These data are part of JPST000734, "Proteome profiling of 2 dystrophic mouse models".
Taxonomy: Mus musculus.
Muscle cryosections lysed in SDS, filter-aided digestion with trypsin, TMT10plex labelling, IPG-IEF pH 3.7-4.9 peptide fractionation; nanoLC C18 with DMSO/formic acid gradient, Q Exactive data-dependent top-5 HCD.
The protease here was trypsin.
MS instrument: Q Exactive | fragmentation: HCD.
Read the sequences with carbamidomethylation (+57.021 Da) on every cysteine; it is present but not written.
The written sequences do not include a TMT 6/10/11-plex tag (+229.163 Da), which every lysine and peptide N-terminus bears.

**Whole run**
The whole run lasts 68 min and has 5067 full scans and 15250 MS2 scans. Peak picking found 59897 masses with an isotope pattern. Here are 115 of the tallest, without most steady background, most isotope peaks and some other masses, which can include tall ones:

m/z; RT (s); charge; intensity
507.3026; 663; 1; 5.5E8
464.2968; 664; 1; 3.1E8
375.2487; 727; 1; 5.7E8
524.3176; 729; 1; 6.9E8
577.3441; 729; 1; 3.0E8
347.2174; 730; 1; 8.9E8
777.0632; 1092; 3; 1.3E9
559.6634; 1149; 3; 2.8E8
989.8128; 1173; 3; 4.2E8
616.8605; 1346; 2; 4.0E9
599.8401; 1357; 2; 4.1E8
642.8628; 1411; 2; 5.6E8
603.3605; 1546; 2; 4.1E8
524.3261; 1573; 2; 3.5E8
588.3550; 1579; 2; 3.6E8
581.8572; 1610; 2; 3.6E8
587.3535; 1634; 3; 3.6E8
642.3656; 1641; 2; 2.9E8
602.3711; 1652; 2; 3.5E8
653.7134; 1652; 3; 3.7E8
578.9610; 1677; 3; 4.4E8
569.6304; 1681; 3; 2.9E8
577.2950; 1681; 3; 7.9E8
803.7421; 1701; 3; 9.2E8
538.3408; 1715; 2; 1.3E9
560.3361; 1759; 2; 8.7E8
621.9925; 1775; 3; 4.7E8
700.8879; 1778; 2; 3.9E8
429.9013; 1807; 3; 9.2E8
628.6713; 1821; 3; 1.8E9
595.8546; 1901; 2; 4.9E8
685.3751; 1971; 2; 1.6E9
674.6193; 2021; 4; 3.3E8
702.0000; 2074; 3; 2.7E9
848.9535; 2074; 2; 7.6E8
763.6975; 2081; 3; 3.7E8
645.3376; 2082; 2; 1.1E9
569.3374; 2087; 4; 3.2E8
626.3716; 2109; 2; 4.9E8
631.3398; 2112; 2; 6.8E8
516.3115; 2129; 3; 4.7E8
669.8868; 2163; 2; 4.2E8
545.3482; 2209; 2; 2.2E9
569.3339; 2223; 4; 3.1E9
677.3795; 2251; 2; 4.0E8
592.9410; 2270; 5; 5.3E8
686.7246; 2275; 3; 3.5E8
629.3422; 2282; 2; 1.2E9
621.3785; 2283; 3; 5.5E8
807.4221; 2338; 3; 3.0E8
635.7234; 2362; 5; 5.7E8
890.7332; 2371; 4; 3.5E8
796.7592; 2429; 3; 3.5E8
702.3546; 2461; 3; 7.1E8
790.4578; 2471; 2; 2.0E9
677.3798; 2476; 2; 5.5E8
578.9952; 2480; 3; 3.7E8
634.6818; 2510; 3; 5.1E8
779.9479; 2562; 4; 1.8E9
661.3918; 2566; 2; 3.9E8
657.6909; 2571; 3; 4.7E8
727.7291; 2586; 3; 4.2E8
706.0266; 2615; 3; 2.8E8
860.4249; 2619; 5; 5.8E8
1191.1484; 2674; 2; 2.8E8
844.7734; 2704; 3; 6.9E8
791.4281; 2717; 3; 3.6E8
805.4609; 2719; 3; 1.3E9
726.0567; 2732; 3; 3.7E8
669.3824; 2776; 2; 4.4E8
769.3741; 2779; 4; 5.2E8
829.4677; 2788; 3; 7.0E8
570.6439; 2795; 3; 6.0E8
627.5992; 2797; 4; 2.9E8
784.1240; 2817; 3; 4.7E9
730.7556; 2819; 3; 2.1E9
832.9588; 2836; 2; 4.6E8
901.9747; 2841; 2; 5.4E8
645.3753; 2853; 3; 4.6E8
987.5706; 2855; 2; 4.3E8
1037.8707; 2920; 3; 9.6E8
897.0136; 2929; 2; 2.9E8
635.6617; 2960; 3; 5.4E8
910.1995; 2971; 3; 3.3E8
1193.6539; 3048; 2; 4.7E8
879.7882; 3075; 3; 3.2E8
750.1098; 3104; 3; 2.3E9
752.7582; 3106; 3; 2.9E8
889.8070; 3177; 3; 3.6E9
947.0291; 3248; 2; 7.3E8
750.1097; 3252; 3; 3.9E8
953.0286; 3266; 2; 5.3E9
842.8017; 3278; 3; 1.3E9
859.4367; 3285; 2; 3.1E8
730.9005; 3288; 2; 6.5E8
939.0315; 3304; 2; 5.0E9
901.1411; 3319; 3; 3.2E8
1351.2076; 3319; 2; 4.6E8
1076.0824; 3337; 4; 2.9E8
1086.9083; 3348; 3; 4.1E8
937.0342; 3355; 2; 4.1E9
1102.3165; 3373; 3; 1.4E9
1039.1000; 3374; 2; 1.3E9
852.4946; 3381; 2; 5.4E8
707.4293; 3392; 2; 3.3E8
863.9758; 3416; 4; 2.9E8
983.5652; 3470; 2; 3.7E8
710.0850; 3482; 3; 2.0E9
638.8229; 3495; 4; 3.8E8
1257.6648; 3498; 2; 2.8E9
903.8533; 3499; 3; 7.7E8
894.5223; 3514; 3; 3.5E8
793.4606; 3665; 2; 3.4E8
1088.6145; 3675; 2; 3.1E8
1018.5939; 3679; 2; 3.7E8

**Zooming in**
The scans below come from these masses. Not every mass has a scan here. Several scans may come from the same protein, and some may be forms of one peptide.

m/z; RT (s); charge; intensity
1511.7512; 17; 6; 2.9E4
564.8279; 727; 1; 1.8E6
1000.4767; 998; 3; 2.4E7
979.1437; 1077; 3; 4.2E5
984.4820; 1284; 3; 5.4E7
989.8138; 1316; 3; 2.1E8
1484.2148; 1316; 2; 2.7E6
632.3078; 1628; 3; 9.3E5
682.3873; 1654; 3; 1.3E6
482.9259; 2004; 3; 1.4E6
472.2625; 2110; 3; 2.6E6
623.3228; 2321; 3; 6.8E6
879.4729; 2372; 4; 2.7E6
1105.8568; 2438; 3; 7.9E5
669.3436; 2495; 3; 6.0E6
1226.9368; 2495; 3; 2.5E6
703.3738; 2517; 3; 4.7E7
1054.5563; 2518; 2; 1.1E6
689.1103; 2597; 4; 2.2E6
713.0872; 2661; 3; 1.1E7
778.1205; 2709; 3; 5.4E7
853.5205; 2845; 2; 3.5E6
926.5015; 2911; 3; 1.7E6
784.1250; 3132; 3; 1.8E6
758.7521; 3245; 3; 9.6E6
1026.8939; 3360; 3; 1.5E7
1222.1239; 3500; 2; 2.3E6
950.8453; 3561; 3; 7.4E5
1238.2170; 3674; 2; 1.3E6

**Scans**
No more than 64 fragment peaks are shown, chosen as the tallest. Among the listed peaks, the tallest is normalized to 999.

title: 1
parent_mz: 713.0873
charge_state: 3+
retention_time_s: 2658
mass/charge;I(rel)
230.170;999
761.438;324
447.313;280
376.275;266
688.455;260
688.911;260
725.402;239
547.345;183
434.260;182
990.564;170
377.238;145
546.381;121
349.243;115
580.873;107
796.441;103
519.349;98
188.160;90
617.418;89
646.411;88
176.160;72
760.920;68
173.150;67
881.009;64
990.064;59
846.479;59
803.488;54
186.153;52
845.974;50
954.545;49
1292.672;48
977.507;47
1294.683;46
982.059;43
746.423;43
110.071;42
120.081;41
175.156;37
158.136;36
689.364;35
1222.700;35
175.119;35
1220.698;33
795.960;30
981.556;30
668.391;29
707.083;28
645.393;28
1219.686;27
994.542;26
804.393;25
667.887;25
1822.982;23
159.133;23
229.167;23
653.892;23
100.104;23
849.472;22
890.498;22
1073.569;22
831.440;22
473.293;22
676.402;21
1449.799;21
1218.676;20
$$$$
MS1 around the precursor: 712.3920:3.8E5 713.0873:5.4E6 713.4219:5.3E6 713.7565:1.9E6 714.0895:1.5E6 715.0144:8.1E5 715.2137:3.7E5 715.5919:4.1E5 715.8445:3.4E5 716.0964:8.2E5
Candidate: FGLVDSEKDAAVAK (near certain, 99%)
From: Calsequestrin-1 (Casq1, O09165)
Fragment assignments: y(1) +K = 376.275 | y(2) +A = 447.313 | y(3) +V = 546.381 | y(4) +A = 617.418 | y(5) +A = 688.455 | y(6) +D = 803.488 | y(7)++ +K = 580.873 | y(8)++ +E = 645.393 | y(9)++ +S = 688.911 | y(10)++ +D = 746.423 | y(11)++ +V = 795.960 | y(13)++ +GL = 881.009 | b(1) +F = 377.238 | b(2) +G = 434.260 | b(3) +L = 547.345 | b(4) +V = 646.411 | b(5) +D = 761.438 | b(7) +SE = 977.507 | b(8)++ +K = 667.887 | b(9) +D = 1449.799 | b(9)++ = 725.402 | b(10)++ +A = 760.920 | b(11)++ +A = 796.441 | b(12)++ +V = 845.974 | a(1) = 349.243 | a(3) = 519.349 | precursor-H2O+++ = 707.083 | int(KD) = 473.293 | int(DSEK) = 689.364 | F immonium = 120.081 | cleaved tag = 230.170 | b(8)++ M+1 = 668.391 | b(12)++ M+1 = 846.479

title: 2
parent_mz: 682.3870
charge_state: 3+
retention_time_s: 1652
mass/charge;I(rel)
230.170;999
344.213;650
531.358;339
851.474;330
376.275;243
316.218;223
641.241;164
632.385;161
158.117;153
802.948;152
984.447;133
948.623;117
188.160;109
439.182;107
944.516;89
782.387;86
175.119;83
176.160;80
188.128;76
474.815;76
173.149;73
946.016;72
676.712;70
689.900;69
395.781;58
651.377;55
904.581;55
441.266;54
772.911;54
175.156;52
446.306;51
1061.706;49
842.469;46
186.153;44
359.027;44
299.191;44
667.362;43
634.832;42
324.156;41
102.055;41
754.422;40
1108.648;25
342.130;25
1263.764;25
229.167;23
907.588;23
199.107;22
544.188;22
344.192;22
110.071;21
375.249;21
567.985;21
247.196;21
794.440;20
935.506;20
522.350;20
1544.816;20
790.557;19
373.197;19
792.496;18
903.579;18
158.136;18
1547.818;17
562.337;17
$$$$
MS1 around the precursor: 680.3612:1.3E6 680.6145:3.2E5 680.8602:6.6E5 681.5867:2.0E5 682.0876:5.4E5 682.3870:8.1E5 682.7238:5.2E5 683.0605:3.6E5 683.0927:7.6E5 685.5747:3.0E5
Candidate: NPPEN(deam)SDIGTGKK (near certain, 99%)
From: Eukaryotic translation initiation factor 5 (Eif5, P59325)
Fragment assignments: y(1) +K = 376.275 | y(3) +GK = 790.557 | y(3)++ = 395.781 | y(4)++ +T = 446.306 | y(5) +G = 948.623 | y(5)++ = 474.815 | y(6) +I = 1061.706 | y(6)++ = 531.358 | y(8) +SD = 1263.764 | y(8)++ = 632.385 | y(9)++ +N(deam) = 689.900 | y(10)++ +E = 754.422 | y(11)++ +P = 802.948 | y(12)++ +P = 851.474 | y(12)+++ = 567.985 | b(1) +N = 344.213 | b(2) +P = 441.266 | b(4) +PE = 667.362 | b(5) +N(deam) = 782.387 | b(7) +SD = 984.447 | y(6)-H2O++ = 522.350 | y(11)-NH3++ = 794.440 | y(12)-H2O++ = 842.469 | a(1) = 316.218 | precursor-NH3+++ = 676.712 | int(PPE) = 324.156 | int(PEN(deam)) = 342.130 | int(PPEN(deam)) = 439.182 | int(PEN(deam)SD) = 544.188 | int(PPEN(deam)SD) = 641.241 | E immonium = 102.055 | cleaved tag = 230.170

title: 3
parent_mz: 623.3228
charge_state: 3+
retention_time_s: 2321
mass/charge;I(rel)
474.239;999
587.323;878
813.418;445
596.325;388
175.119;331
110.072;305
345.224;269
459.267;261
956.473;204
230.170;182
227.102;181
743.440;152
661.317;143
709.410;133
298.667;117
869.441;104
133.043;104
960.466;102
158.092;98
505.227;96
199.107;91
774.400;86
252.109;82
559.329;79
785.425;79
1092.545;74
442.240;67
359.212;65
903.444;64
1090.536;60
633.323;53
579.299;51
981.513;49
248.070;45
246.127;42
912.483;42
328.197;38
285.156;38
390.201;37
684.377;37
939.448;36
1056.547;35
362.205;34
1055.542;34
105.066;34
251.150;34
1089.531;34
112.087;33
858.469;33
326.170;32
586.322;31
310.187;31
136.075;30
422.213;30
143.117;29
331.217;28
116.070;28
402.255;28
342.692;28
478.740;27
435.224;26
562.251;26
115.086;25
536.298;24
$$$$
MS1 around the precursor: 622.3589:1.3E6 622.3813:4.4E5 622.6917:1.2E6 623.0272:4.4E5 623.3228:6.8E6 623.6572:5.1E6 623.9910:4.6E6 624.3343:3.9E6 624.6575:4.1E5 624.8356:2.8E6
Candidate: EDIPEVSCIHNGLR (near certain, 99%)
From: Collagen alpha-1(I) chain (Col1a1, P11087)
Fragment assignments: y(1) +R = 175.119 | y(3) +GL = 345.224 | y(4) +N = 459.267 | y(5) +H = 596.325 | y(5)++ = 298.667 | y(6) +I = 709.410 | y(7) +C = 869.441 | y(7)++ = 435.224 | y(8) +S = 956.473 | y(8)++ = 478.740 | y(9) +V = 1055.542 | b(1) +E = 359.212 | b(2) +D = 474.239 | b(3) +I = 587.323 | b(4) +P = 684.377 | b(5) +E = 813.418 | b(6) +V = 912.483 | y(1)-NH3 = 158.092 | y(3)-NH3 = 328.197 | y(4)-NH3 = 442.240 | y(5)-NH3 = 579.299 | y(8)-NH3 = 939.448 | b(7)-H2O = 981.513 | a(1) = 331.217 | a(3) = 559.329 | a(5) = 785.425 | int(PE-CO) = 199.107 | int(PE) = 227.102 | int(SC) = 248.070 | int(IH) = 251.150 | int(HN) = 252.109 | int(NGL) = 285.156 | int(DIP) = 326.170 | int(IHNG) = 422.213 | H immonium = 110.072 | R-NH3 immonium = 112.087 | C(cam) immonium = 133.043 | cleaved tag = 230.170 | y(9) M+1 = 1056.547

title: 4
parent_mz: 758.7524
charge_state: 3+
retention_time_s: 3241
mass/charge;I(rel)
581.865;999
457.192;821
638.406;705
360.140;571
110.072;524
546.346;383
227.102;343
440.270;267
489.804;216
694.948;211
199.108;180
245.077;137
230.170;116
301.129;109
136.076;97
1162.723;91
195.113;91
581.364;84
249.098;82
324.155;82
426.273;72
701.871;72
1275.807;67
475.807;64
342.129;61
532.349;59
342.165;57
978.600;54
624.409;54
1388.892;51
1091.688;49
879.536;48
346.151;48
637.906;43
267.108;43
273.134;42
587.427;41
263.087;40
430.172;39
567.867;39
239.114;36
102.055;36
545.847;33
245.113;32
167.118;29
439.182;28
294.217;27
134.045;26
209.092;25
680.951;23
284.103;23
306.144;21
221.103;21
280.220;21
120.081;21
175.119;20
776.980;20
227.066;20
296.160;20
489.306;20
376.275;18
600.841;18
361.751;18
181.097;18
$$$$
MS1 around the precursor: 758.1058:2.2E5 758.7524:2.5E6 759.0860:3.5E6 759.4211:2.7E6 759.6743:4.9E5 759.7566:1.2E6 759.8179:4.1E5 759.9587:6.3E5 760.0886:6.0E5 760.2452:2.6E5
Candidate: KYEVLALLYHEPPED (near certain, 99%)
From: Calsequestrin-1 (Casq1, O09165)
Fragment assignments: y(1) +D = 134.045 | y(2) +E = 263.087 | y(3) +P = 360.140 | y(4) +P = 457.192 | b(1) +K = 587.427 | b(1)++ = 294.217 | b(3) +YE = 879.536 | b(3)++ = 440.270 | b(4) +V = 978.600 | b(4)++ = 489.804 | b(5) +L = 1091.688 | b(5)++ = 546.346 | b(6) +A = 1162.723 | b(6)++ = 581.865 | b(7) +L = 1275.807 | b(7)++ = 638.406 | b(8) +L = 1388.892 | b(8)++ = 694.948 | y(2)-H2O = 245.077 | y(3)-H2O = 342.129 | y(4)-H2O = 439.182 | int(PP-CO) = 167.118 | int(PP) = 195.113 | int(EP-CO) = 199.108 | int(EP-H2O) = 209.092 | int(EP) = 227.102 | int(HE-CO) = 239.114 | int(HE-H2O) = 249.098 | int(HE) = 267.108 | int(YH-CO) = 273.134 | int(YH) = 301.129 | int(EPP-H2O) = 306.144 | int(EPP) = 324.155 | int(YHE) = 430.172 | E immonium = 102.055 | H immonium = 110.072 | Y immonium = 136.076 | cleaved tag = 230.170

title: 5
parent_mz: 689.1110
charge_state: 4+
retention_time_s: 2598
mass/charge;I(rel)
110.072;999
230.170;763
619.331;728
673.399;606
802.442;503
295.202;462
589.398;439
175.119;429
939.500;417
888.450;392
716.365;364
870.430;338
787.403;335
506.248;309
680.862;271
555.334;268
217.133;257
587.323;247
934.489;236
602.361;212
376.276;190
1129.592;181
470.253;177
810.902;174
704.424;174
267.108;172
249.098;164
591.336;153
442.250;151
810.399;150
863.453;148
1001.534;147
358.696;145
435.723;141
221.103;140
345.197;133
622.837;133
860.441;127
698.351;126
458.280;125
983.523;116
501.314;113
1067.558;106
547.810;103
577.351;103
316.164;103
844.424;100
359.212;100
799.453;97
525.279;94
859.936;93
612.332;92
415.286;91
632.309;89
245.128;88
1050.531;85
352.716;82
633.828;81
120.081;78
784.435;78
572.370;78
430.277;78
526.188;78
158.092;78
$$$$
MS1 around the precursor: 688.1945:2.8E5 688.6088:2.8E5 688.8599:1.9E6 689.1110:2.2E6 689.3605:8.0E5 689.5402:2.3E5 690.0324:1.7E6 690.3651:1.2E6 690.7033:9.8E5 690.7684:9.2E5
Candidate: EM(ox)IPFAVVGSDHEYQVN(deam)GKR as its M+2 isotope (toss-up, 40%)
From: Septin-9 (Septin9, Q80UG5), if the peptide is right
Fragment assignments: y(1) +R = 175.119 | y(3) +GK = 589.398 | y(3)++ = 295.202 | y(4) +N(deam) = 704.424 | y(4)++ = 352.716 | y(7)++ +YQV = 547.810 | y(8)++ +E = 612.332 | y(9)++ +H = 680.862 | y(12)++ +GSD = 810.399 | y(13)++ +V = 859.936 | b(1) +E = 359.212 | b(2) +M(ox) = 506.248 | b(3) +I = 619.331 | b(5) +PF = 863.453 | b(6) +A = 934.489 | y(1)-NH3 = 158.092 | y(3)-NH3 = 572.370 | b(2)-CH4SO = 442.250 | b(3)-CH4SO = 555.334 | b(5)-CH4SO = 799.453 | a(3) = 591.336 | int(PFA) = 316.164 | H immonium = 110.072 | F immonium = 120.081 | cleaved tag = 230.170 | y(12)++ M+1 = 810.902 | y(13)++ M+1 = 860.441

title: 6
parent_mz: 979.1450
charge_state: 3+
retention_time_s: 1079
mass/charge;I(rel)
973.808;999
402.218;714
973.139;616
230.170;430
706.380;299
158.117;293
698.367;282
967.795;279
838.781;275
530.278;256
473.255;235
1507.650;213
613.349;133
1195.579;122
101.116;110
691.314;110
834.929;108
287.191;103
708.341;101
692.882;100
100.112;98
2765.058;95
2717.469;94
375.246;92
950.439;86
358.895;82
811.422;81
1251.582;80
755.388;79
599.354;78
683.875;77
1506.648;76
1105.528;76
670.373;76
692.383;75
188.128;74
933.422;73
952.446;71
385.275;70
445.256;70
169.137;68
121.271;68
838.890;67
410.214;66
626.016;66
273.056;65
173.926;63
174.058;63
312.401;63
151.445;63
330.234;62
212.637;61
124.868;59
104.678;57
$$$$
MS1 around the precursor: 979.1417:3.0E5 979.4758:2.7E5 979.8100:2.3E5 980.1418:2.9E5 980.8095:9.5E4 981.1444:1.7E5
Candidate: GDAGPAGP(ox)KGEP(ox)GSPGENGAPGQMGPR (long shot, 30%)
From: Collagen alpha-1(I) chain (Col1a1, P11087), if the peptide is right
Fragment assignments: b(1) +G = 287.191 | b(2) +D = 402.218 | b(3) +A = 473.255 | b(4) +G = 530.278 | b(6) +PA = 698.367 | b(7) +G = 755.388 | b(9)++ +P(ox)K = 613.349 | b(11)++ +GE = 706.380 | b(14)++ +P(ox)GS = 834.929 | y(16)-NH3 = 1507.650 | a(3) = 445.256 | a(6) = 670.373 | precursor-H2O+++ = 973.139 | cleaved tag = 230.170

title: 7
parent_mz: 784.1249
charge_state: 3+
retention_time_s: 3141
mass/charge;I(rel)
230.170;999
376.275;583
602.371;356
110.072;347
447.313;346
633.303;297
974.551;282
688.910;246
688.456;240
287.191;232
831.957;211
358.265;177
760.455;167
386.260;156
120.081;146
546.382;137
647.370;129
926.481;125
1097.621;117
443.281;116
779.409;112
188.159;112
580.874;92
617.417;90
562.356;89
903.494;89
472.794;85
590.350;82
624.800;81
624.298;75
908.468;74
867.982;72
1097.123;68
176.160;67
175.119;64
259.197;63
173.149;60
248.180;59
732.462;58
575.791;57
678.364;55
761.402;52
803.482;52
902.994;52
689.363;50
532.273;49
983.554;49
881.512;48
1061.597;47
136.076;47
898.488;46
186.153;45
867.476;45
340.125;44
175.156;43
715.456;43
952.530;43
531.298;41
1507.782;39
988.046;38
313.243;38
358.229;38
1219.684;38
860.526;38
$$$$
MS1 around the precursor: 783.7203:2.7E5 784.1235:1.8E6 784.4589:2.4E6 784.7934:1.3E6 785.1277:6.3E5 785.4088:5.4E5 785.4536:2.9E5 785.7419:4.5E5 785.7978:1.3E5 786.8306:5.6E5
Compared with scan 1, the neutral mass is about 213.11 Da heavier. Recurring here: scan 1's y(1), y(2), y(3), y(4), y(5), y(6), y(7)++ and y(9)++. Moved by the same mass, divided by the ion's charge: that scan's b(1) to 590.350 (b(4) here), b(2) to 647.370 (b(5) here), b(3) to 760.455 (b(6) here), b(5) to 974.551 (b(8) here), b(9)++ to 831.957 (b(12)++ here).
Candidate: GVGFGLVDSEKDAAVAK (near certain, 99%)
From: Calsequestrin-1 (Casq1, O09165)
Fragment assignments: y(1) +K = 376.275 | y(2) +A = 447.313 | y(3) +V = 546.382 | y(4) +A = 617.417 | y(5) +A = 688.456 | y(6) +D = 803.482 | y(7)++ +K = 580.874 | y(9)++ +SE = 688.910 | b(1) +G = 287.191 | b(2) +V = 386.260 | b(3) +G = 443.281 | b(4) +F = 590.350 | b(5) +G = 647.370 | b(6) +L = 760.455 | b(8) +VD = 974.551 | b(12)++ = 831.957 | b(13)++ +A = 867.476 | b(14)++ +A = 902.994 | b(15)++ +V = 952.530 | b(16)++ +A = 988.046 | a(1) = 259.197 | a(2) = 358.265 | a(4) = 562.356 | a(6) = 732.462 | int(DSEK) = 689.363 | F immonium = 120.081 | cleaved tag = 230.170 | b(13)++ M+1 = 867.982 | b(14)++ M+1 = 903.494

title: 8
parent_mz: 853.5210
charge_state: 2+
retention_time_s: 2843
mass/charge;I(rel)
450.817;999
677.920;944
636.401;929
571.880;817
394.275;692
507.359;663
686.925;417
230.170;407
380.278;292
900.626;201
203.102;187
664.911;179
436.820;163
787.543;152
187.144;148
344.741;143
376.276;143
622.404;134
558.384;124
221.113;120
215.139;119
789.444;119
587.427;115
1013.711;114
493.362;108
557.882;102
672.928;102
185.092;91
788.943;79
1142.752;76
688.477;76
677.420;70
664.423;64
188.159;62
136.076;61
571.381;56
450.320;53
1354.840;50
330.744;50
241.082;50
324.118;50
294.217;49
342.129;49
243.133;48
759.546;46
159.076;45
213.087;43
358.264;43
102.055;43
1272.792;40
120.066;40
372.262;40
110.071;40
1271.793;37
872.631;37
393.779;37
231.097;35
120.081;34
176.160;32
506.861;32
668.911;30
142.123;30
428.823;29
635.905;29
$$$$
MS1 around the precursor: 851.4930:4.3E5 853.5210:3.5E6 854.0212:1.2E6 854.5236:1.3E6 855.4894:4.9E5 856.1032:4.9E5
Candidate: KTVIIEETITT (near certain, 99%)
From: non-specific serine/threonine protein kinase (Obscn, E9QQ96)
Fragment assignments: y(1) +T = 120.066 | y(2) +T = 221.113 | b(1) +K = 587.427 | b(2) +T = 688.477 | b(3) +V = 787.543 | b(4) +I = 900.626 | b(5) +I = 1013.711 | b(5)++ = 507.359 | b(6) +E = 1142.752 | b(6)++ = 571.880 | b(7) +E = 1271.793 | b(7)++ = 636.401 | b(8)++ +T = 686.925 | y(1)-H2O = 102.055 | y(2)-H2O = 203.102 | b(8)-H2O = 1354.840 | b(8)-H2O++ = 677.920 | a(3) = 759.546 | a(4) = 872.631 | int(TI-CO) = 187.144 | int(ET-H2O) = 213.087 | int(TI) = 215.139 | int(ET) = 231.097 | int(IE) = 243.133 | cleaved tag = 230.170 | b(7) M+1 = 1272.792

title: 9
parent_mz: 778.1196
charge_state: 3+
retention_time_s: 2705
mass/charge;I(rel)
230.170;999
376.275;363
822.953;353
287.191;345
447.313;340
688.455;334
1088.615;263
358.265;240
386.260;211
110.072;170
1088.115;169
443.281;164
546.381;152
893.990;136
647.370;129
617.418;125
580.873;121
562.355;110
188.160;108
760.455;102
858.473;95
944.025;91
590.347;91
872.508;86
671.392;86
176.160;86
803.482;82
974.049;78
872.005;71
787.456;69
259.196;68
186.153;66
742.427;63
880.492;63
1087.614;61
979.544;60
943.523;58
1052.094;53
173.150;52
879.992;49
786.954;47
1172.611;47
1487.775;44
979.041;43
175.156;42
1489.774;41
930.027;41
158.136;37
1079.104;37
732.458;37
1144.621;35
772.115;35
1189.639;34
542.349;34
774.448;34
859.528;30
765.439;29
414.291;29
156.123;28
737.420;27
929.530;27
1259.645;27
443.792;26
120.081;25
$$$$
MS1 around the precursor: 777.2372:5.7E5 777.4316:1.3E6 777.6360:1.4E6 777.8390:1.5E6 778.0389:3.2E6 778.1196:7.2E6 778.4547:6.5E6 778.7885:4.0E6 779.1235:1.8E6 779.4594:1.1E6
Relative to scan 7, this peptide measures about 18.02 Da lighter. Recurring here: scan 7's b(6), y(1), y(2), y(3), y(4), y(5), y(6) and y(7)++. Shifted by that mass, divided by the ion's charge: scan 7's b(12)++ to 822.953, b(13)++ to 858.473, b(14)++ to 893.990, b(15)++ to 943.523, b(16)++ to 979.041.
Candidate: GVGFGLVD(-h2o)SEKDAAVAK (toss-up, 60%); alternatively GVGFGLVDS(-h2o)EKDAAVAK (long shot, 15%); alternatively GVGFGLVDSE(-h2o)KDAAVAK (long shot, 10%)
From: Calsequestrin-1 (Casq1, O09165)
Fragment assignments, taking the likeliest candidate: y(1) +K = 376.275 | y(2) +A = 447.313 | y(3) +V = 546.381 | y(4) +A = 617.418 | y(5) +A = 688.455 | y(6) +D = 803.482 | y(7)++ +K = 580.873 | y(10)++ +D(-h2o)SE = 737.420 | y(11)++ +V = 786.954 | y(13)++ +GL = 872.005 | y(15)++ +GF = 974.049 | b(1) +G = 287.191 | b(2) +V = 386.260 | b(3) +G = 443.281 | b(4) +F = 590.347 | b(5) +G = 647.370 | b(6) +L = 760.455 | b(7) +V = 859.528 | b(10) +D(-h2o)SE = 1172.611 | b(11)++ +K = 765.439 | b(12)++ +D = 822.953 | b(13)++ +A = 858.473 | b(14)++ +A = 893.990 | b(15)++ +V = 943.523 | b(16)++ +A = 979.041 | a(1) = 259.196 | a(2) = 358.265 | a(4) = 562.355 | a(6) = 732.458 | a(10) = 1144.621 | precursor-H2O+++ = 772.115 | F immonium = 120.081 | cleaved tag = 230.170 | y(11)++ M+1 = 787.456 | y(13)++ M+1 = 872.508 | b(15)++ M+1 = 944.025 | b(16)++ M+1 = 979.544

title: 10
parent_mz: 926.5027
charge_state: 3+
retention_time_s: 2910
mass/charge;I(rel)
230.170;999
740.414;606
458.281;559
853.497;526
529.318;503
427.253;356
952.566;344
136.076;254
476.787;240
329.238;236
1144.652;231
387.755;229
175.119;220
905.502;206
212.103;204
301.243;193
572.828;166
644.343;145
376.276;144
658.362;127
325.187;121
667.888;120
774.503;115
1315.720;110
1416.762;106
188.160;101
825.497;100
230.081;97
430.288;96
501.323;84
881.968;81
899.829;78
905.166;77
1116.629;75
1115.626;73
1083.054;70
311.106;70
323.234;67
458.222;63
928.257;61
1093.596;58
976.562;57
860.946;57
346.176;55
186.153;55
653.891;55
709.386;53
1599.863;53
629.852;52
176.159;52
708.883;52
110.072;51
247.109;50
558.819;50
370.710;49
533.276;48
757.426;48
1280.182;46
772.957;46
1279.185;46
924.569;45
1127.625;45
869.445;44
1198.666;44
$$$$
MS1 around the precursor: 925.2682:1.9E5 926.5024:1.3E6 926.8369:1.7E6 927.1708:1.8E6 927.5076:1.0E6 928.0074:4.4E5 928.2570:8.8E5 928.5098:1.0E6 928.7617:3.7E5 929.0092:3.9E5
Candidate: VEAPNLVYM(ox)VTGNPASDEIKR (near certain, 99%)
From: von Willebrand factor (Vwf, Q8CIZ8)
Fragment assignments: y(1) +R = 175.119 | y(3)++ +IK = 323.234 | y(4) +E = 774.503 | y(4)++ = 387.755 | y(6) +SD = 976.562 | y(8) +PA = 1144.652 | y(8)++ = 572.828 | y(9)++ +N = 629.852 | y(10) +G = 1315.720 | y(10)++ = 658.362 | y(11) +T = 1416.762 | y(11)++ = 708.883 | b(1) +V = 329.238 | b(2) +E = 458.281 | b(3) +A = 529.318 | b(5) +PN = 740.414 | b(6) +L = 853.497 | b(7) +V = 952.566 | b(8) +Y = 1115.626 | y(8)-NH3 = 1127.625 | b(9)-CH4SO = 1198.666 | a(1) = 301.243 | a(2) = 430.288 | a(3) = 501.323 | a(6) = 825.497 | a(7) = 924.569 | precursor-CH4SO+++ = 905.166 | int(PN) = 212.103 | int(M(ox)V) = 247.109 | int(YM(ox)) = 311.106 | int(PNL) = 325.187 | Y immonium = 136.076 | cleaved tag = 230.170 | y(11)++ M+1 = 709.386 | precursor-CH4SO+++ M+1 = 905.502 | b(8) M+1 = 1116.629

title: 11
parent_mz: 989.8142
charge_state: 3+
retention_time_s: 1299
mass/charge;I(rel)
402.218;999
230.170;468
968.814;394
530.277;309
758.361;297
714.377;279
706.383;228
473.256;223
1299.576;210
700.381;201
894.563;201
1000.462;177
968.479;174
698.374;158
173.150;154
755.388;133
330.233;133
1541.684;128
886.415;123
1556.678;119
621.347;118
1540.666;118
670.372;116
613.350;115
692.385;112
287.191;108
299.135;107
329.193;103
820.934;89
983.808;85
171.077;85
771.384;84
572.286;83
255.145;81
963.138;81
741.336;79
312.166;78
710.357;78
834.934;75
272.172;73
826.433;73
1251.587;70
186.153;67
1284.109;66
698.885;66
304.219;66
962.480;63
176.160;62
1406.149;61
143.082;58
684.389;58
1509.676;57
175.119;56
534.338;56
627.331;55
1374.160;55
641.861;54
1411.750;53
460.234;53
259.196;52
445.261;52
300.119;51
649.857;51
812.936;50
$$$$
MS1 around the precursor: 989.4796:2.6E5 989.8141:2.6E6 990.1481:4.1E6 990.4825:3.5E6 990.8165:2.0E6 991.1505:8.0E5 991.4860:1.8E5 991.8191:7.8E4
Candidate: GDAGPAGP(ox)KGEP(ox)GSP(ox)GENGAP(ox)GQMGPR (likely, 70%)
From: Collagen alpha-1(I) chain (Col1a1, P11087), if the peptide is right
Fragment assignments: y(1) +R = 175.119 | y(2) +P = 272.172 | y(3) +G = 329.193 | y(4) +M = 460.234 | y(7) +P(ox)GQ = 758.361 | y(9) +GA = 886.415 | y(10) +N = 1000.462 | y(13) +P(ox)GE = 1299.576 | y(16) +P(ox)GS = 1556.678 | b(1) +G = 287.191 | b(2) +D = 402.218 | b(3) +A = 473.256 | b(4) +G = 530.277 | b(5) +P = 627.331 | b(7) +AG = 755.388 | b(9)++ +P(ox)K = 613.350 | b(10)++ +G = 641.861 | b(11) +E = 1411.750 | b(11)++ = 706.383 | b(14)++ +P(ox)GS = 834.934 | y(2)-NH3 = 255.145 | y(3)-NH3 = 312.166 | y(7)-NH3 = 741.336 | a(1) = 259.196 | a(3) = 445.261 | precursor-H2O+++ = 983.808 | int(GP(ox)-CO) = 143.082 | int(GP(ox)) = 171.077 | int(P(ox)GQ) = 299.135 | int(GEP(ox)) = 300.119 | cleaved tag = 230.170

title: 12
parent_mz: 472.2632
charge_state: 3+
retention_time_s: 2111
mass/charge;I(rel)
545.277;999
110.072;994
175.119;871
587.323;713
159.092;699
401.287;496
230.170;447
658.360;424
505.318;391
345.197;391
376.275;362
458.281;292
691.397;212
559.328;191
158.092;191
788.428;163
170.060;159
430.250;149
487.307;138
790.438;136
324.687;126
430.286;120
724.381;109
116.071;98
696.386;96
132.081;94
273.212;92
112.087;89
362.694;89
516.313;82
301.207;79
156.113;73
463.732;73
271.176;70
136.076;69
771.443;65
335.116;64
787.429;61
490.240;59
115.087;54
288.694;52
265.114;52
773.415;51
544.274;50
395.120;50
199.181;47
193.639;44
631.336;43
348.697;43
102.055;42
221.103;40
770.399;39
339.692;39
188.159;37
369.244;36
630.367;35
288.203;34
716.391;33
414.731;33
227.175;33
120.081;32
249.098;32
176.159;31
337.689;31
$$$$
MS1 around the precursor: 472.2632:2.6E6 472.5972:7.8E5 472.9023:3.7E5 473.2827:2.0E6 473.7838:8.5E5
Candidate: DLEHWEK (near certain, 99%)
From: RNA polymerase II-associated protein 3 (Rpap3, Q9D706)
Fragment assignments: y(1) +K = 376.275 | y(2) +E = 505.318 | y(3) +W = 691.397 | y(4)++ +H = 414.731 | b(1) +D = 345.197 | b(2) +L = 458.281 | b(3) +E = 587.323 | b(4) +H = 724.381 | b(4)++ = 362.694 | y(2)-H2O = 487.307 | y(3)-NH3++ = 337.689 | a(2) = 430.286 | a(3) = 559.328 | a(4) = 696.386 | E immonium = 102.055 | H immonium = 110.072 | W immonium = 159.092 | cleaved tag = 230.170

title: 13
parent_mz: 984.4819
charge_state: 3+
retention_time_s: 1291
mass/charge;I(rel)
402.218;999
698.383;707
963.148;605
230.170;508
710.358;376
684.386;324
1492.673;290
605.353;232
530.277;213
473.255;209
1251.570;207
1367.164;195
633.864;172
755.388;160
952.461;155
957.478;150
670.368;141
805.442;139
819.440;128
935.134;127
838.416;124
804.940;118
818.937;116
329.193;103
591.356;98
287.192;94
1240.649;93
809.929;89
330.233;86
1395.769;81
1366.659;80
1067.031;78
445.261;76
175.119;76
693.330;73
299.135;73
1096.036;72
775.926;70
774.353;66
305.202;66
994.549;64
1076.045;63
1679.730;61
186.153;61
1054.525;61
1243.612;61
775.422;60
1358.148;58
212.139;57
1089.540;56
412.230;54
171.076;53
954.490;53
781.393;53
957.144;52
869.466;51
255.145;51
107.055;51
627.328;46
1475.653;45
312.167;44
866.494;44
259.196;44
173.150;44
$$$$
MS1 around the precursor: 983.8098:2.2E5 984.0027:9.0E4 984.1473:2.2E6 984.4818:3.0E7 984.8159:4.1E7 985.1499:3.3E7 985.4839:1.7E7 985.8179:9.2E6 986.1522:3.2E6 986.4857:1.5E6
Candidate: GDAGPAGPKGEPGSP(ox)GENGAP(ox)GQM(ox)GPR (likely, 65%)
From: Collagen alpha-1(I) chain (Col1a1, P11087), if the peptide is right
Fragment assignments: y(1) +R = 175.119 | y(3) +GP = 329.193 | y(7) = 774.353 | b(1) +G = 287.192 | b(2) +D = 402.218 | b(3) +A = 473.255 | b(4) +G = 530.277 | b(5) +P = 627.328 | b(7) +AG = 755.388 | b(9)++ +PK = 605.353 | b(10)++ +G = 633.864 | b(11) +E = 1395.769 | b(11)++ = 698.383 | b(13)++ +PG = 775.422 | b(14)++ +S = 818.937 | b(20)++ = 1089.540 | y(2)-NH3 = 255.145 | y(3)-NH3 = 312.167 | y(4)-CH4SO = 412.230 | y(7)-CH4SO = 710.358 | y(8)-CH4SO = 781.393 | y(9)-CH4SO = 838.416 | y(10)-CH4SO = 952.461 | y(13)-CH4SO = 1251.570 | y(16)-CH4SO = 1492.673 | b(14)-H2O++ = 809.929 | a(1) = 259.196 | a(3) = 445.261 | precursor-CH4SO+++ = 963.148 | int(P(ox)G) = 171.076 | int(P(ox)GQ) = 299.135 | cleaved tag = 230.170 | b(13)++ M+1 = 775.926 | b(14)++ M+1 = 819.440

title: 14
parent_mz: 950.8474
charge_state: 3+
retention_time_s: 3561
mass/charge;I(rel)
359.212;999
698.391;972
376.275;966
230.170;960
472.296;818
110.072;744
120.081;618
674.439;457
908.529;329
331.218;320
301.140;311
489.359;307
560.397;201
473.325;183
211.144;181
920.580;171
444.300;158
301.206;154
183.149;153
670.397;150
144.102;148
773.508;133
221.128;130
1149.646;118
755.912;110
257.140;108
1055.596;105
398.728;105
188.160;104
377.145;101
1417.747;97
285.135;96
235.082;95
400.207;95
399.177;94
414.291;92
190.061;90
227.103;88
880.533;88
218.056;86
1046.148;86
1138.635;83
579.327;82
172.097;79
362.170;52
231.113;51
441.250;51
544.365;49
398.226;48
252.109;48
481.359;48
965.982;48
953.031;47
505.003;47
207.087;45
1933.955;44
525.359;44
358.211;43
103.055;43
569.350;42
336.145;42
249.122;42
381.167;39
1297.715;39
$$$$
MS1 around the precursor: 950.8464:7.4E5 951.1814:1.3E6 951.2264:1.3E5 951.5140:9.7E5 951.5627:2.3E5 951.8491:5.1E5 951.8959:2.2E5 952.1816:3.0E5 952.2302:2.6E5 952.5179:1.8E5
Candidate: ELPEPLFTFNHFNDFVNAIK (near certain, 99%)
From: Rho GTPase-activating protein 12 (Arhgap12, Q8C0D4)
Fragment assignments: y(1) +K = 376.275 | y(2) +I = 489.359 | y(3) +A = 560.397 | y(4) +N = 674.439 | y(5) +V = 773.508 | y(6) +F = 920.580 | y(8) +ND = 1149.646 | b(1) +E = 359.212 | b(2) +L = 472.296 | b(3) +P = 569.350 | b(4) +E = 698.391 | b(6) +PL = 908.529 | b(7) +F = 1055.596 | b(10) +TFN = 1417.747 | b(14)++ = 965.982 | b(8)-H2O = 1138.635 | a(1) = 331.218 | a(2) = 444.300 | a(4) = 670.397 | a(6) = 880.533 | int(LP-CO) = 183.149 | int(LP) = 211.144 | int(FT-CO) = 221.128 | int(PE) = 227.103 | int(FT-H2O) = 231.113 | int(FT) = 249.122 | int(NH) = 252.109 | int(HF-CO) = 257.140 | int(HF) = 285.135 | int(PLF) = 358.211 | int(DFV) = 362.170 | int(FND) = 377.145 | int(FNH) = 399.177 | H immonium = 110.072 | F immonium = 120.081 | cleaved tag = 230.170

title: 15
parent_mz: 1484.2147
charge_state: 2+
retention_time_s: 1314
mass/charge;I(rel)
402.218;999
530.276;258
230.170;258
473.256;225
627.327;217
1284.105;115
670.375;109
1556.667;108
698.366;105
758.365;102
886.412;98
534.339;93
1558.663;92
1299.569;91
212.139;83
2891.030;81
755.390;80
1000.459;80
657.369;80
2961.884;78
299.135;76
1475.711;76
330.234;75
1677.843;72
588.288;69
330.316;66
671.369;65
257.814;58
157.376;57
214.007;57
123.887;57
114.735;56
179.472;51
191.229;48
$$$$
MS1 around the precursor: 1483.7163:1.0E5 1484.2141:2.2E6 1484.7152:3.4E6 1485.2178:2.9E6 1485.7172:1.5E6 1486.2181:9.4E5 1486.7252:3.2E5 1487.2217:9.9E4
Candidate: GDAGPAGP(ox)KGEP(ox)GSP(ox)GENGAP(ox)GQMGPR (long shot, 35%)
From: Collagen alpha-1(I) chain (Col1a1, P11087), if the peptide is right
Fragment assignments: y(5) = 588.288 | y(7) +P(ox)G = 758.365 | y(9) +GA = 886.412 | y(10) +N = 1000.459 | y(13) +P(ox)GE = 1299.569 | y(16) +P(ox)GS = 1556.667 | b(2) +GD = 402.218 | b(3) +A = 473.256 | b(4) +G = 530.276 | b(5) +P = 627.327 | b(6) +A = 698.366 | b(7) +G = 755.390 | precursor-NH3++ = 1475.711 | int(P(ox)GQ) = 299.135 | cleaved tag = 230.170

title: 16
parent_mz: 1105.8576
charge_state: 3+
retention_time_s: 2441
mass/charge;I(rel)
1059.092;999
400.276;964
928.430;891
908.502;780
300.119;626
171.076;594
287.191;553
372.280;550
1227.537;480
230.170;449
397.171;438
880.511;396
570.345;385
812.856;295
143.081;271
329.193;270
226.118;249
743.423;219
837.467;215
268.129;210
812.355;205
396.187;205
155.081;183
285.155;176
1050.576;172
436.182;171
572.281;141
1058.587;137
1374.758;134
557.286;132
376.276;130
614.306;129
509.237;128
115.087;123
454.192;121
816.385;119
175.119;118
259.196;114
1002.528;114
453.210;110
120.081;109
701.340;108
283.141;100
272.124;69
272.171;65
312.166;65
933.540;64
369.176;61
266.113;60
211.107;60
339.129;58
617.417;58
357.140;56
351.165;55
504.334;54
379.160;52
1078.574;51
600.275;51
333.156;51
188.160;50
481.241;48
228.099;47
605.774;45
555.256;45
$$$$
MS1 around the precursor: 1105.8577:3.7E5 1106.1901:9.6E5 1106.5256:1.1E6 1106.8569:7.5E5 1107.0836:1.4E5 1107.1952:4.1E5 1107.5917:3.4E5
Candidate: GLP(ox)GPP(ox)GAP(ox)GPQGFQGPP(ox)GEP(ox)GEP(ox)GGSGPMGPR (long shot, 35%)
From: Collagen alpha-1(I) chain (Col1a1, P11087), if the peptide is right
Fragment assignments: y(1) +R = 175.119 | y(2) +P = 272.171 | y(3) +G = 329.193 | y(5) +PM = 557.286 | y(6) +G = 614.306 | y(7) +S = 701.340 | y(10) +P(ox)GG = 928.430 | y(13) +P(ox)GE = 1227.537 | y(17)++ = 812.355 | b(1) +G = 287.191 | b(2) +L = 400.276 | b(4) +P(ox)G = 570.345 | b(7) +PP(ox)G = 837.467 | b(8) +A = 908.502 | b(10) +P(ox)G = 1078.574 | y(3)-NH3 = 312.166 | a(1) = 259.196 | a(2) = 372.280 | a(8) = 880.511 | a(10) = 1050.576 | int(P(ox)G-CO) = 143.081 | int(GP) = 155.081 | int(P(ox)G) = 171.076 | int(PP(ox)) = 211.107 | int(PQ) = 226.118 | int(P(ox)GG) = 228.099 | int(P(ox)GP) = 268.129 | int(GPQ) = 283.141 | int(P(ox)GE) = 300.119 | int(QGF) = 333.156 | int(GEP(ox)G) = 357.140 | int(P(ox)GPQ) = 396.187 | int(PP(ox)GE) = 397.171 | int(P(ox)GPQG) = 453.210 | int(P(ox)GPP(ox)GA) = 509.237 | int(P(ox)GPQGF) = 600.275 | F immonium = 120.081 | cleaved tag = 230.170 | y(17)++ M+1 = 812.856

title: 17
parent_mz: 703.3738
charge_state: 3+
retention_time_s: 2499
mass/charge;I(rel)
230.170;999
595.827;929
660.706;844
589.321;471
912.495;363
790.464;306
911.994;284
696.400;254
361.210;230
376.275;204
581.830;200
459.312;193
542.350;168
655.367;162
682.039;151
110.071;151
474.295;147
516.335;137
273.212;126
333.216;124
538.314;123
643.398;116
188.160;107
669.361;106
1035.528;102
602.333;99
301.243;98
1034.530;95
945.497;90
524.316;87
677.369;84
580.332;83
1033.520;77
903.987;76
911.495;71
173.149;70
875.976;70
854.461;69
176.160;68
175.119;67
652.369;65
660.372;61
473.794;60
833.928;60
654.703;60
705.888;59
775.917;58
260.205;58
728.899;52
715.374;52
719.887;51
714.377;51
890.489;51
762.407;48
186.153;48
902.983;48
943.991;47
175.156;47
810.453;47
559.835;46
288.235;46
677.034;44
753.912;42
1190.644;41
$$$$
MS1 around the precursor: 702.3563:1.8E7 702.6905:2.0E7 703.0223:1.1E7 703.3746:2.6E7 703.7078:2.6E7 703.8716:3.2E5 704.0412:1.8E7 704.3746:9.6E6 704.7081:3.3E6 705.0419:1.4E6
Candidate: MLDKEDFTM(ox)M(ox)K (near certain, 99%)
From: Glycogen [starch] synthase, muscle (Gys1, Q9Z1E4)
Fragment assignments: y(1) +K = 376.275 | b(1) +M = 361.210 | b(2) +L = 474.295 | b(3) +D = 589.321 | b(4)++ +K = 473.794 | b(5)++ +E = 538.314 | b(6) +D = 1190.644 | b(6)++ = 595.827 | b(7)++ +F = 669.361 | b(8)++ +T = 719.887 | y(2)-CH4SO = 459.312 | y(5)-CH4SO = 854.461 | a(1) = 333.216 | precursor-CH4SO+++ = 682.039 | int(DKE) = 602.333 | cleaved tag = 230.170

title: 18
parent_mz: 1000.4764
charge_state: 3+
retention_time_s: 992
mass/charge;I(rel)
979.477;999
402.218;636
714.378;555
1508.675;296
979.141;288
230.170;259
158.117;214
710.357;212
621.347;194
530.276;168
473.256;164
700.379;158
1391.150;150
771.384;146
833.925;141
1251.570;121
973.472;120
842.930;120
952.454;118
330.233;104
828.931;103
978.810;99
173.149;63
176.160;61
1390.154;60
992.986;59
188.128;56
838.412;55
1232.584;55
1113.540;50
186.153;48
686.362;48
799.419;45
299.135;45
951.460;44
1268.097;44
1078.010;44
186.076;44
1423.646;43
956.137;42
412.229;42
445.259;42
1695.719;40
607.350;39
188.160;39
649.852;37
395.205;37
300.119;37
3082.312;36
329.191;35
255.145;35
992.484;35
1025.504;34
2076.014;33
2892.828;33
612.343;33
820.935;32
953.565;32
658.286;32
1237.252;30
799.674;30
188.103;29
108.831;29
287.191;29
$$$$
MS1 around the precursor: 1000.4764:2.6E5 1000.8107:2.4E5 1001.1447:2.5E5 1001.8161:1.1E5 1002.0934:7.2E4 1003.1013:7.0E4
Candidate: GDAGP(ox)AGP(ox)KGEP(ox)GSP(ox)GENGAP(ox)GQM(ox)GPR (likely, 70%)
From: Collagen alpha-1(I) chain (Col1a1, P11087), if the peptide is right
Fragment assignments: y(3) +GPR = 329.191 | y(13)++ = 658.286 | b(1) +G = 287.191 | b(2) +D = 402.218 | b(3) +A = 473.256 | b(4) +G = 530.276 | b(7) +P(ox)AG = 771.384 | b(9)++ +P(ox)K = 621.347 | b(10)++ +G = 649.852 | b(11)++ +E = 714.378 | b(13)++ +P(ox)G = 799.419 | b(14)++ +S = 842.930 | b(17)++ +P(ox)GE = 992.484 | b(19)++ +NG = 1078.010 | b(20)++ +A = 1113.540 | y(2)-NH3 = 255.145 | y(4)-CH4SO = 412.229 | y(7)-CH4SO = 710.357 | y(9)-CH4SO = 838.412 | y(10)-CH4SO = 952.454 | y(13)-CH4SO = 1251.570 | y(16)-CH4SO = 1508.675 | b(9)-H2O++ = 612.343 | b(14)-H2O++ = 833.925 | a(3) = 445.259 | precursor-CH4SO+++ = 979.141 | int(P(ox)GQ) = 299.135 | int(GEP(ox)) = 300.119 | cleaved tag = 230.170 | b(17)++ M+1 = 992.986

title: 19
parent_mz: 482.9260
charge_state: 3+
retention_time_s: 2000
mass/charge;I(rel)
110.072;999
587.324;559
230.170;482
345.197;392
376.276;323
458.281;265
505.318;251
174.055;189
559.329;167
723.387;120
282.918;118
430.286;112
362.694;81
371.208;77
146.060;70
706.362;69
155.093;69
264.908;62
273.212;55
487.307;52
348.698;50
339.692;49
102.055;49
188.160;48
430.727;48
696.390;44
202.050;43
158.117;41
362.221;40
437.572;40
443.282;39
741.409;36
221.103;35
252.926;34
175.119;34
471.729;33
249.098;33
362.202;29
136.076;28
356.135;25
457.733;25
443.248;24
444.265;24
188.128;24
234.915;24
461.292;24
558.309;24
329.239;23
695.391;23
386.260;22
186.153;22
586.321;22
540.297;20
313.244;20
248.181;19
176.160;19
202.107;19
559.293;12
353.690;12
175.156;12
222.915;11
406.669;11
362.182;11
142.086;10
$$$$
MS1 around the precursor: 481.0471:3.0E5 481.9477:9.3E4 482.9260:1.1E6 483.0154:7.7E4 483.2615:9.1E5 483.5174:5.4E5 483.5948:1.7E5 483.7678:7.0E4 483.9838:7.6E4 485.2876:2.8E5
Against scan 12, this peptide measures about 31.99 Da heavier. The peaks in common include scan 12's b(1), b(2), b(3), b(4)++, y(1) and y(2). Moved by the same mass, divided by the ion's charge: scan 12's y(3) to 723.387, y(4)++ to 430.727.
Candidate: DLEHW(diox)EK (very likely, 90%)
From: RNA polymerase II-associated protein 3 (Rpap3, Q9D706)
Fragment assignments: y(1) +K = 376.276 | y(2) +E = 505.318 | y(3) +W(diox) = 723.387 | y(4)++ +H = 430.727 | b(1) +D = 345.197 | b(2) +L = 458.281 | b(3) +E = 587.324 | b(4)++ +H = 362.694 | b(5)++ +W(diox) = 471.729 | y(2)-H2O = 487.307 | b(4)-H2O++ = 353.690 | a(2) = 430.286 | a(3) = 559.329 | int(HW(diox)) = 356.135 | E immonium = 102.055 | H immonium = 110.072 | cleaved tag = 230.170

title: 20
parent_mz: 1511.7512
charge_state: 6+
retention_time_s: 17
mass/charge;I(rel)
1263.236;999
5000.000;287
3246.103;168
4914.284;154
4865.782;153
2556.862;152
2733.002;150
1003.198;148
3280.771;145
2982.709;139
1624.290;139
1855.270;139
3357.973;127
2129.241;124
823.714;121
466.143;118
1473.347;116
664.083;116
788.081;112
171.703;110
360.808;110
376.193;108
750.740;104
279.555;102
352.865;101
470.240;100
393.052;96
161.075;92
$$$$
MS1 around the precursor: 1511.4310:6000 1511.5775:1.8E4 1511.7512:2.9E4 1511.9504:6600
Candidate: unassigned

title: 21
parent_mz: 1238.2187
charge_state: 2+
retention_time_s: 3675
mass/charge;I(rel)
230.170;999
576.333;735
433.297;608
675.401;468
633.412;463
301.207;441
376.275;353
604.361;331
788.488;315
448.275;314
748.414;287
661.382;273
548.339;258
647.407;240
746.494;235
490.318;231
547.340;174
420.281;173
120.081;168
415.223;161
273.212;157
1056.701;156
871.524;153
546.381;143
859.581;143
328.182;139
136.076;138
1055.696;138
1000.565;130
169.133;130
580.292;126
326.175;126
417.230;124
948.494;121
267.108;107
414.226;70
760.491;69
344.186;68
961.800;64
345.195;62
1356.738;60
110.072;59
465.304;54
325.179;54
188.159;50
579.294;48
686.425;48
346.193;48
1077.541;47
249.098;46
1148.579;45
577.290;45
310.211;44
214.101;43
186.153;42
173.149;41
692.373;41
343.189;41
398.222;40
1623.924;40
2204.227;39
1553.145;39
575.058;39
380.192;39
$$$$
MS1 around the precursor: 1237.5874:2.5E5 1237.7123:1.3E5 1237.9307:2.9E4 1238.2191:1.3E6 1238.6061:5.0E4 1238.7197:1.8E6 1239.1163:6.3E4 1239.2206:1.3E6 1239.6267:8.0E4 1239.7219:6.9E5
Candidate: AFQVLM(ox)ELENPVLISLGK (near certain, 99%)
From: Phospholysine phosphohistidine inorganic pyrophosphate phosphatase (Lhpp, Q9D7I5)
Fragment assignments: y(1) +K = 376.275 | y(2) +G = 433.297 | y(3) +L = 546.381 | y(4) +S = 633.412 | y(5) +I = 746.494 | y(6) +L = 859.581 | y(8) +PV = 1055.696 | b(1) +A = 301.207 | b(2) +F = 448.275 | b(3) +Q = 576.333 | b(4) +V = 675.401 | b(5) +L = 788.488 | b(6)-CH4SO = 871.524 | b(7)-CH4SO = 1000.565 | b(10)-CH4SO = 1356.738 | a(1) = 273.212 | a(2) = 420.281 | a(3) = 548.339 | a(4) = 647.407 | a(5) = 760.491 | int(PVL) = 310.211 | F immonium = 120.081 | cleaved tag = 230.170 | y(8) M+1 = 1056.701

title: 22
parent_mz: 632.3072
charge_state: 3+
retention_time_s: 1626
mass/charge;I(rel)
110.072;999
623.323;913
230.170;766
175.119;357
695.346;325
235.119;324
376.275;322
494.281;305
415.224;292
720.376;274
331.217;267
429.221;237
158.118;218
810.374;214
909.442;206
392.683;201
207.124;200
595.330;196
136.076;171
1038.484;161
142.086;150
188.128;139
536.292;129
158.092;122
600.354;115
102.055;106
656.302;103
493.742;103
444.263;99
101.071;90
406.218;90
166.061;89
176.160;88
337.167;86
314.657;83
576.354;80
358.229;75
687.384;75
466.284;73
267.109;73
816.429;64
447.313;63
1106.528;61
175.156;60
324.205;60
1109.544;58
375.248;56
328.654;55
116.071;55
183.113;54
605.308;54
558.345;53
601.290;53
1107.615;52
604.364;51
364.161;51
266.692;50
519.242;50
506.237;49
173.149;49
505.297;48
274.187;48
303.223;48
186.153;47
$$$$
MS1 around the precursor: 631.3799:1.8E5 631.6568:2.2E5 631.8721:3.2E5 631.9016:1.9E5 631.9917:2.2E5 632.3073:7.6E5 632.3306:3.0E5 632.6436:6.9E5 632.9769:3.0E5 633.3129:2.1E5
Candidate: TYEPHEVDATQGYR (near certain, 99%)
From: Glycogen [starch] synthase, muscle (Gys1, Q9Z1E4)
Fragment assignments: y(1) +R = 175.119 | y(6) = 695.346 | y(7) +D = 810.374 | y(8) +V = 909.442 | y(9) +E = 1038.484 | b(1) +T = 331.217 | b(2) +Y = 494.281 | b(3) +E = 623.323 | b(4) +P = 720.376 | b(5)++ +H = 429.221 | b(6)++ +E = 493.742 | y(1)-NH3 = 158.092 | y(4)-NH3 = 506.237 | b(3)-H2O = 605.308 | a(1) = 303.223 | a(2) = 466.284 | a(3) = 595.330 | int(PH-CO) = 207.124 | int(PH) = 235.119 | int(HE) = 267.109 | int(EPH) = 364.161 | Q immonium = 101.071 | E immonium = 102.055 | H immonium = 110.072 | Y immonium = 136.076 | cleaved tag = 230.170

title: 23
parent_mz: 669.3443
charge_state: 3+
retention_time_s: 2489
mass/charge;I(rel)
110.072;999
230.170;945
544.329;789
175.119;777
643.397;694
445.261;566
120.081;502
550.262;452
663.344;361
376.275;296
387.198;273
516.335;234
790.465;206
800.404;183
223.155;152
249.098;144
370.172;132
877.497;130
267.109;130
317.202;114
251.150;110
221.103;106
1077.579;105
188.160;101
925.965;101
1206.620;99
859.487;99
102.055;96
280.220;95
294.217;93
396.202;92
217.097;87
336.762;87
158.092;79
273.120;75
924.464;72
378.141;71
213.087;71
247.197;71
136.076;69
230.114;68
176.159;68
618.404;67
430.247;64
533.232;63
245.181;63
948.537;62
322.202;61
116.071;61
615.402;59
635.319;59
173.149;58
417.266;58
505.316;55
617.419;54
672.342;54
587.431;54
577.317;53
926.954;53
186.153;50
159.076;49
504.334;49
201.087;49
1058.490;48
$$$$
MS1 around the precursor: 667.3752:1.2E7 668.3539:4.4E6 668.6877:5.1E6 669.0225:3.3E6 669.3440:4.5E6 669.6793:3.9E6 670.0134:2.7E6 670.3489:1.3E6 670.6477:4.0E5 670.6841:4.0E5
Candidate: SQVVFSAEEHIYPDR (near certain, 99%)
From: Procollagen-lysine,2-oxoglutarate 5-dioxygenase 1 (Plod1, Q9R0E2)
Fragment assignments: y(1) +R = 175.119 | y(3) +PD = 387.198 | y(4) +Y = 550.262 | y(5) +I = 663.344 | y(6) +H = 800.404 | y(8) +EE = 1058.490 | b(1) +S = 317.202 | b(2) +Q = 445.261 | b(3) +V = 544.329 | b(4) +V = 643.397 | b(5) +F = 790.465 | b(6) +S = 877.497 | b(7) +A = 948.537 | b(8) +E = 1077.579 | b(9) +E = 1206.620 | b(10)++ +H = 672.342 | y(1)-NH3 = 158.092 | y(2)-NH3 = 273.120 | y(3)-NH3 = 370.172 | y(4)-NH3 = 533.232 | b(6)-H2O = 859.487 | a(2) = 417.266 | a(3) = 516.335 | a(4) = 615.402 | int(SA) = 159.076 | int(AE) = 201.087 | int(PD) = 213.087 | int(HI-CO) = 223.155 | int(EH-H2O) = 249.098 | int(HI) = 251.150 | int(EH) = 267.109 | E immonium = 102.055 | H immonium = 110.072 | F immonium = 120.081 | Y immonium = 136.076 | cleaved tag = 230.170

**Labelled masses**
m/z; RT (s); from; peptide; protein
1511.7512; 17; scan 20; no label; -
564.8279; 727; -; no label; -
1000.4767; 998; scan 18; GDAGP(ox)AGP(ox)KGEP(ox)GSP(ox)GENGAP(ox)GQM(ox)GPR (uncertain); Col1a1, if the peptide is right
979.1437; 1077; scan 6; GDAGPAGP(ox)KGEP(ox)GSPGENGAPGQMGPR (only a guess); Col1a1, if the peptide is right
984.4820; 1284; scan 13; GDAGPAGPKGEPGSP(ox)GENGAP(ox)GQM(ox)GPR (uncertain); Col1a1, if the peptide is right
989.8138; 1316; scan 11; GDAGPAGP(ox)KGEP(ox)GSP(ox)GENGAP(ox)GQMGPR (uncertain); Col1a1, if the peptide is right
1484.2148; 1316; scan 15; GDAGPAGP(ox)KGEP(ox)GSP(ox)GENGAP(ox)GQMGPR (only a guess); Col1a1, if the peptide is right
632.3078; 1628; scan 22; TYEPHEVDATQGYR; Gys1
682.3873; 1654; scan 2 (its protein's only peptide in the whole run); NPPEN(deam)SDIGTGKK; Eif5 (rests on one peptide)
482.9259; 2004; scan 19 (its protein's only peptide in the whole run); DLEHW(diox)EK; Rpap3 (rests on one peptide)
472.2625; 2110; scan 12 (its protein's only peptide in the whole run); DLEHWEK; Rpap3 (rests on one peptide)
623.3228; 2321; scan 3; EDIPEVSCIHNGLR; Col1a1
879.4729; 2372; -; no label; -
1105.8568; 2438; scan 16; GLP(ox)GPP(ox)GAP(ox)GPQGFQGPP(ox)GEP(ox)GEP(ox)GGSGPMGPR (only a guess); Col1a1, if the peptide is right
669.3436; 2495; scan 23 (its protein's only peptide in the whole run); SQVVFSAEEHIYPDR; Plod1 (rests on one peptide)
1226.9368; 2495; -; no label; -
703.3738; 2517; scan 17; MLDKEDFTM(ox)M(ox)K; Gys1
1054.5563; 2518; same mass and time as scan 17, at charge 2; MLDKEDFTM(ox)M(ox)K; Gys1
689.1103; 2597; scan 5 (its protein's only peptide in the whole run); EM(ox)IPFAVVGSDHEYQVN(deam)GKR as its M+2 isotope (only a guess); Septin9, if the peptide is right (rests on one peptide)
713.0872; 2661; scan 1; FGLVDSEKDAAVAK; Casq1
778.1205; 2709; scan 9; GVGFGLVD(-h2o)SEKDAAVAK (site uncertain); Casq1
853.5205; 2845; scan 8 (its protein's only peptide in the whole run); KTVIIEETITT; Obscn (rests on one peptide)
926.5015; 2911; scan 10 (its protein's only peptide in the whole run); VEAPNLVYM(ox)VTGNPASDEIKR; Vwf (rests on one peptide)
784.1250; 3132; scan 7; GVGFGLVDSEKDAAVAK; Casq1
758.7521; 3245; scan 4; KYEVLALLYHEPPED; Casq1
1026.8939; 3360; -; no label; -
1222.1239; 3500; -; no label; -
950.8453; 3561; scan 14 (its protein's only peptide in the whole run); ELPEPLFTFNHFNDFVNAIK; Arhgap12 (rests on one peptide)
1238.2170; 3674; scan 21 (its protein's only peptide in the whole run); AFQVLM(ox)ELENPVLISLGK; Lhpp (rests on one peptide)

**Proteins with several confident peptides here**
- Scans 1, 4, 7 and 9: 3 peptides of Calsequestrin-1 (Casq1, O09165). These scans cover residues 63-77 and 103-119 of its 405 residues.
- Scans 17 and 22: 2 peptides of Glycogen [starch] synthase, muscle (Gys1, Q9Z1E4). These scans cover residues 419-429 and 622-635 of its 738 residues.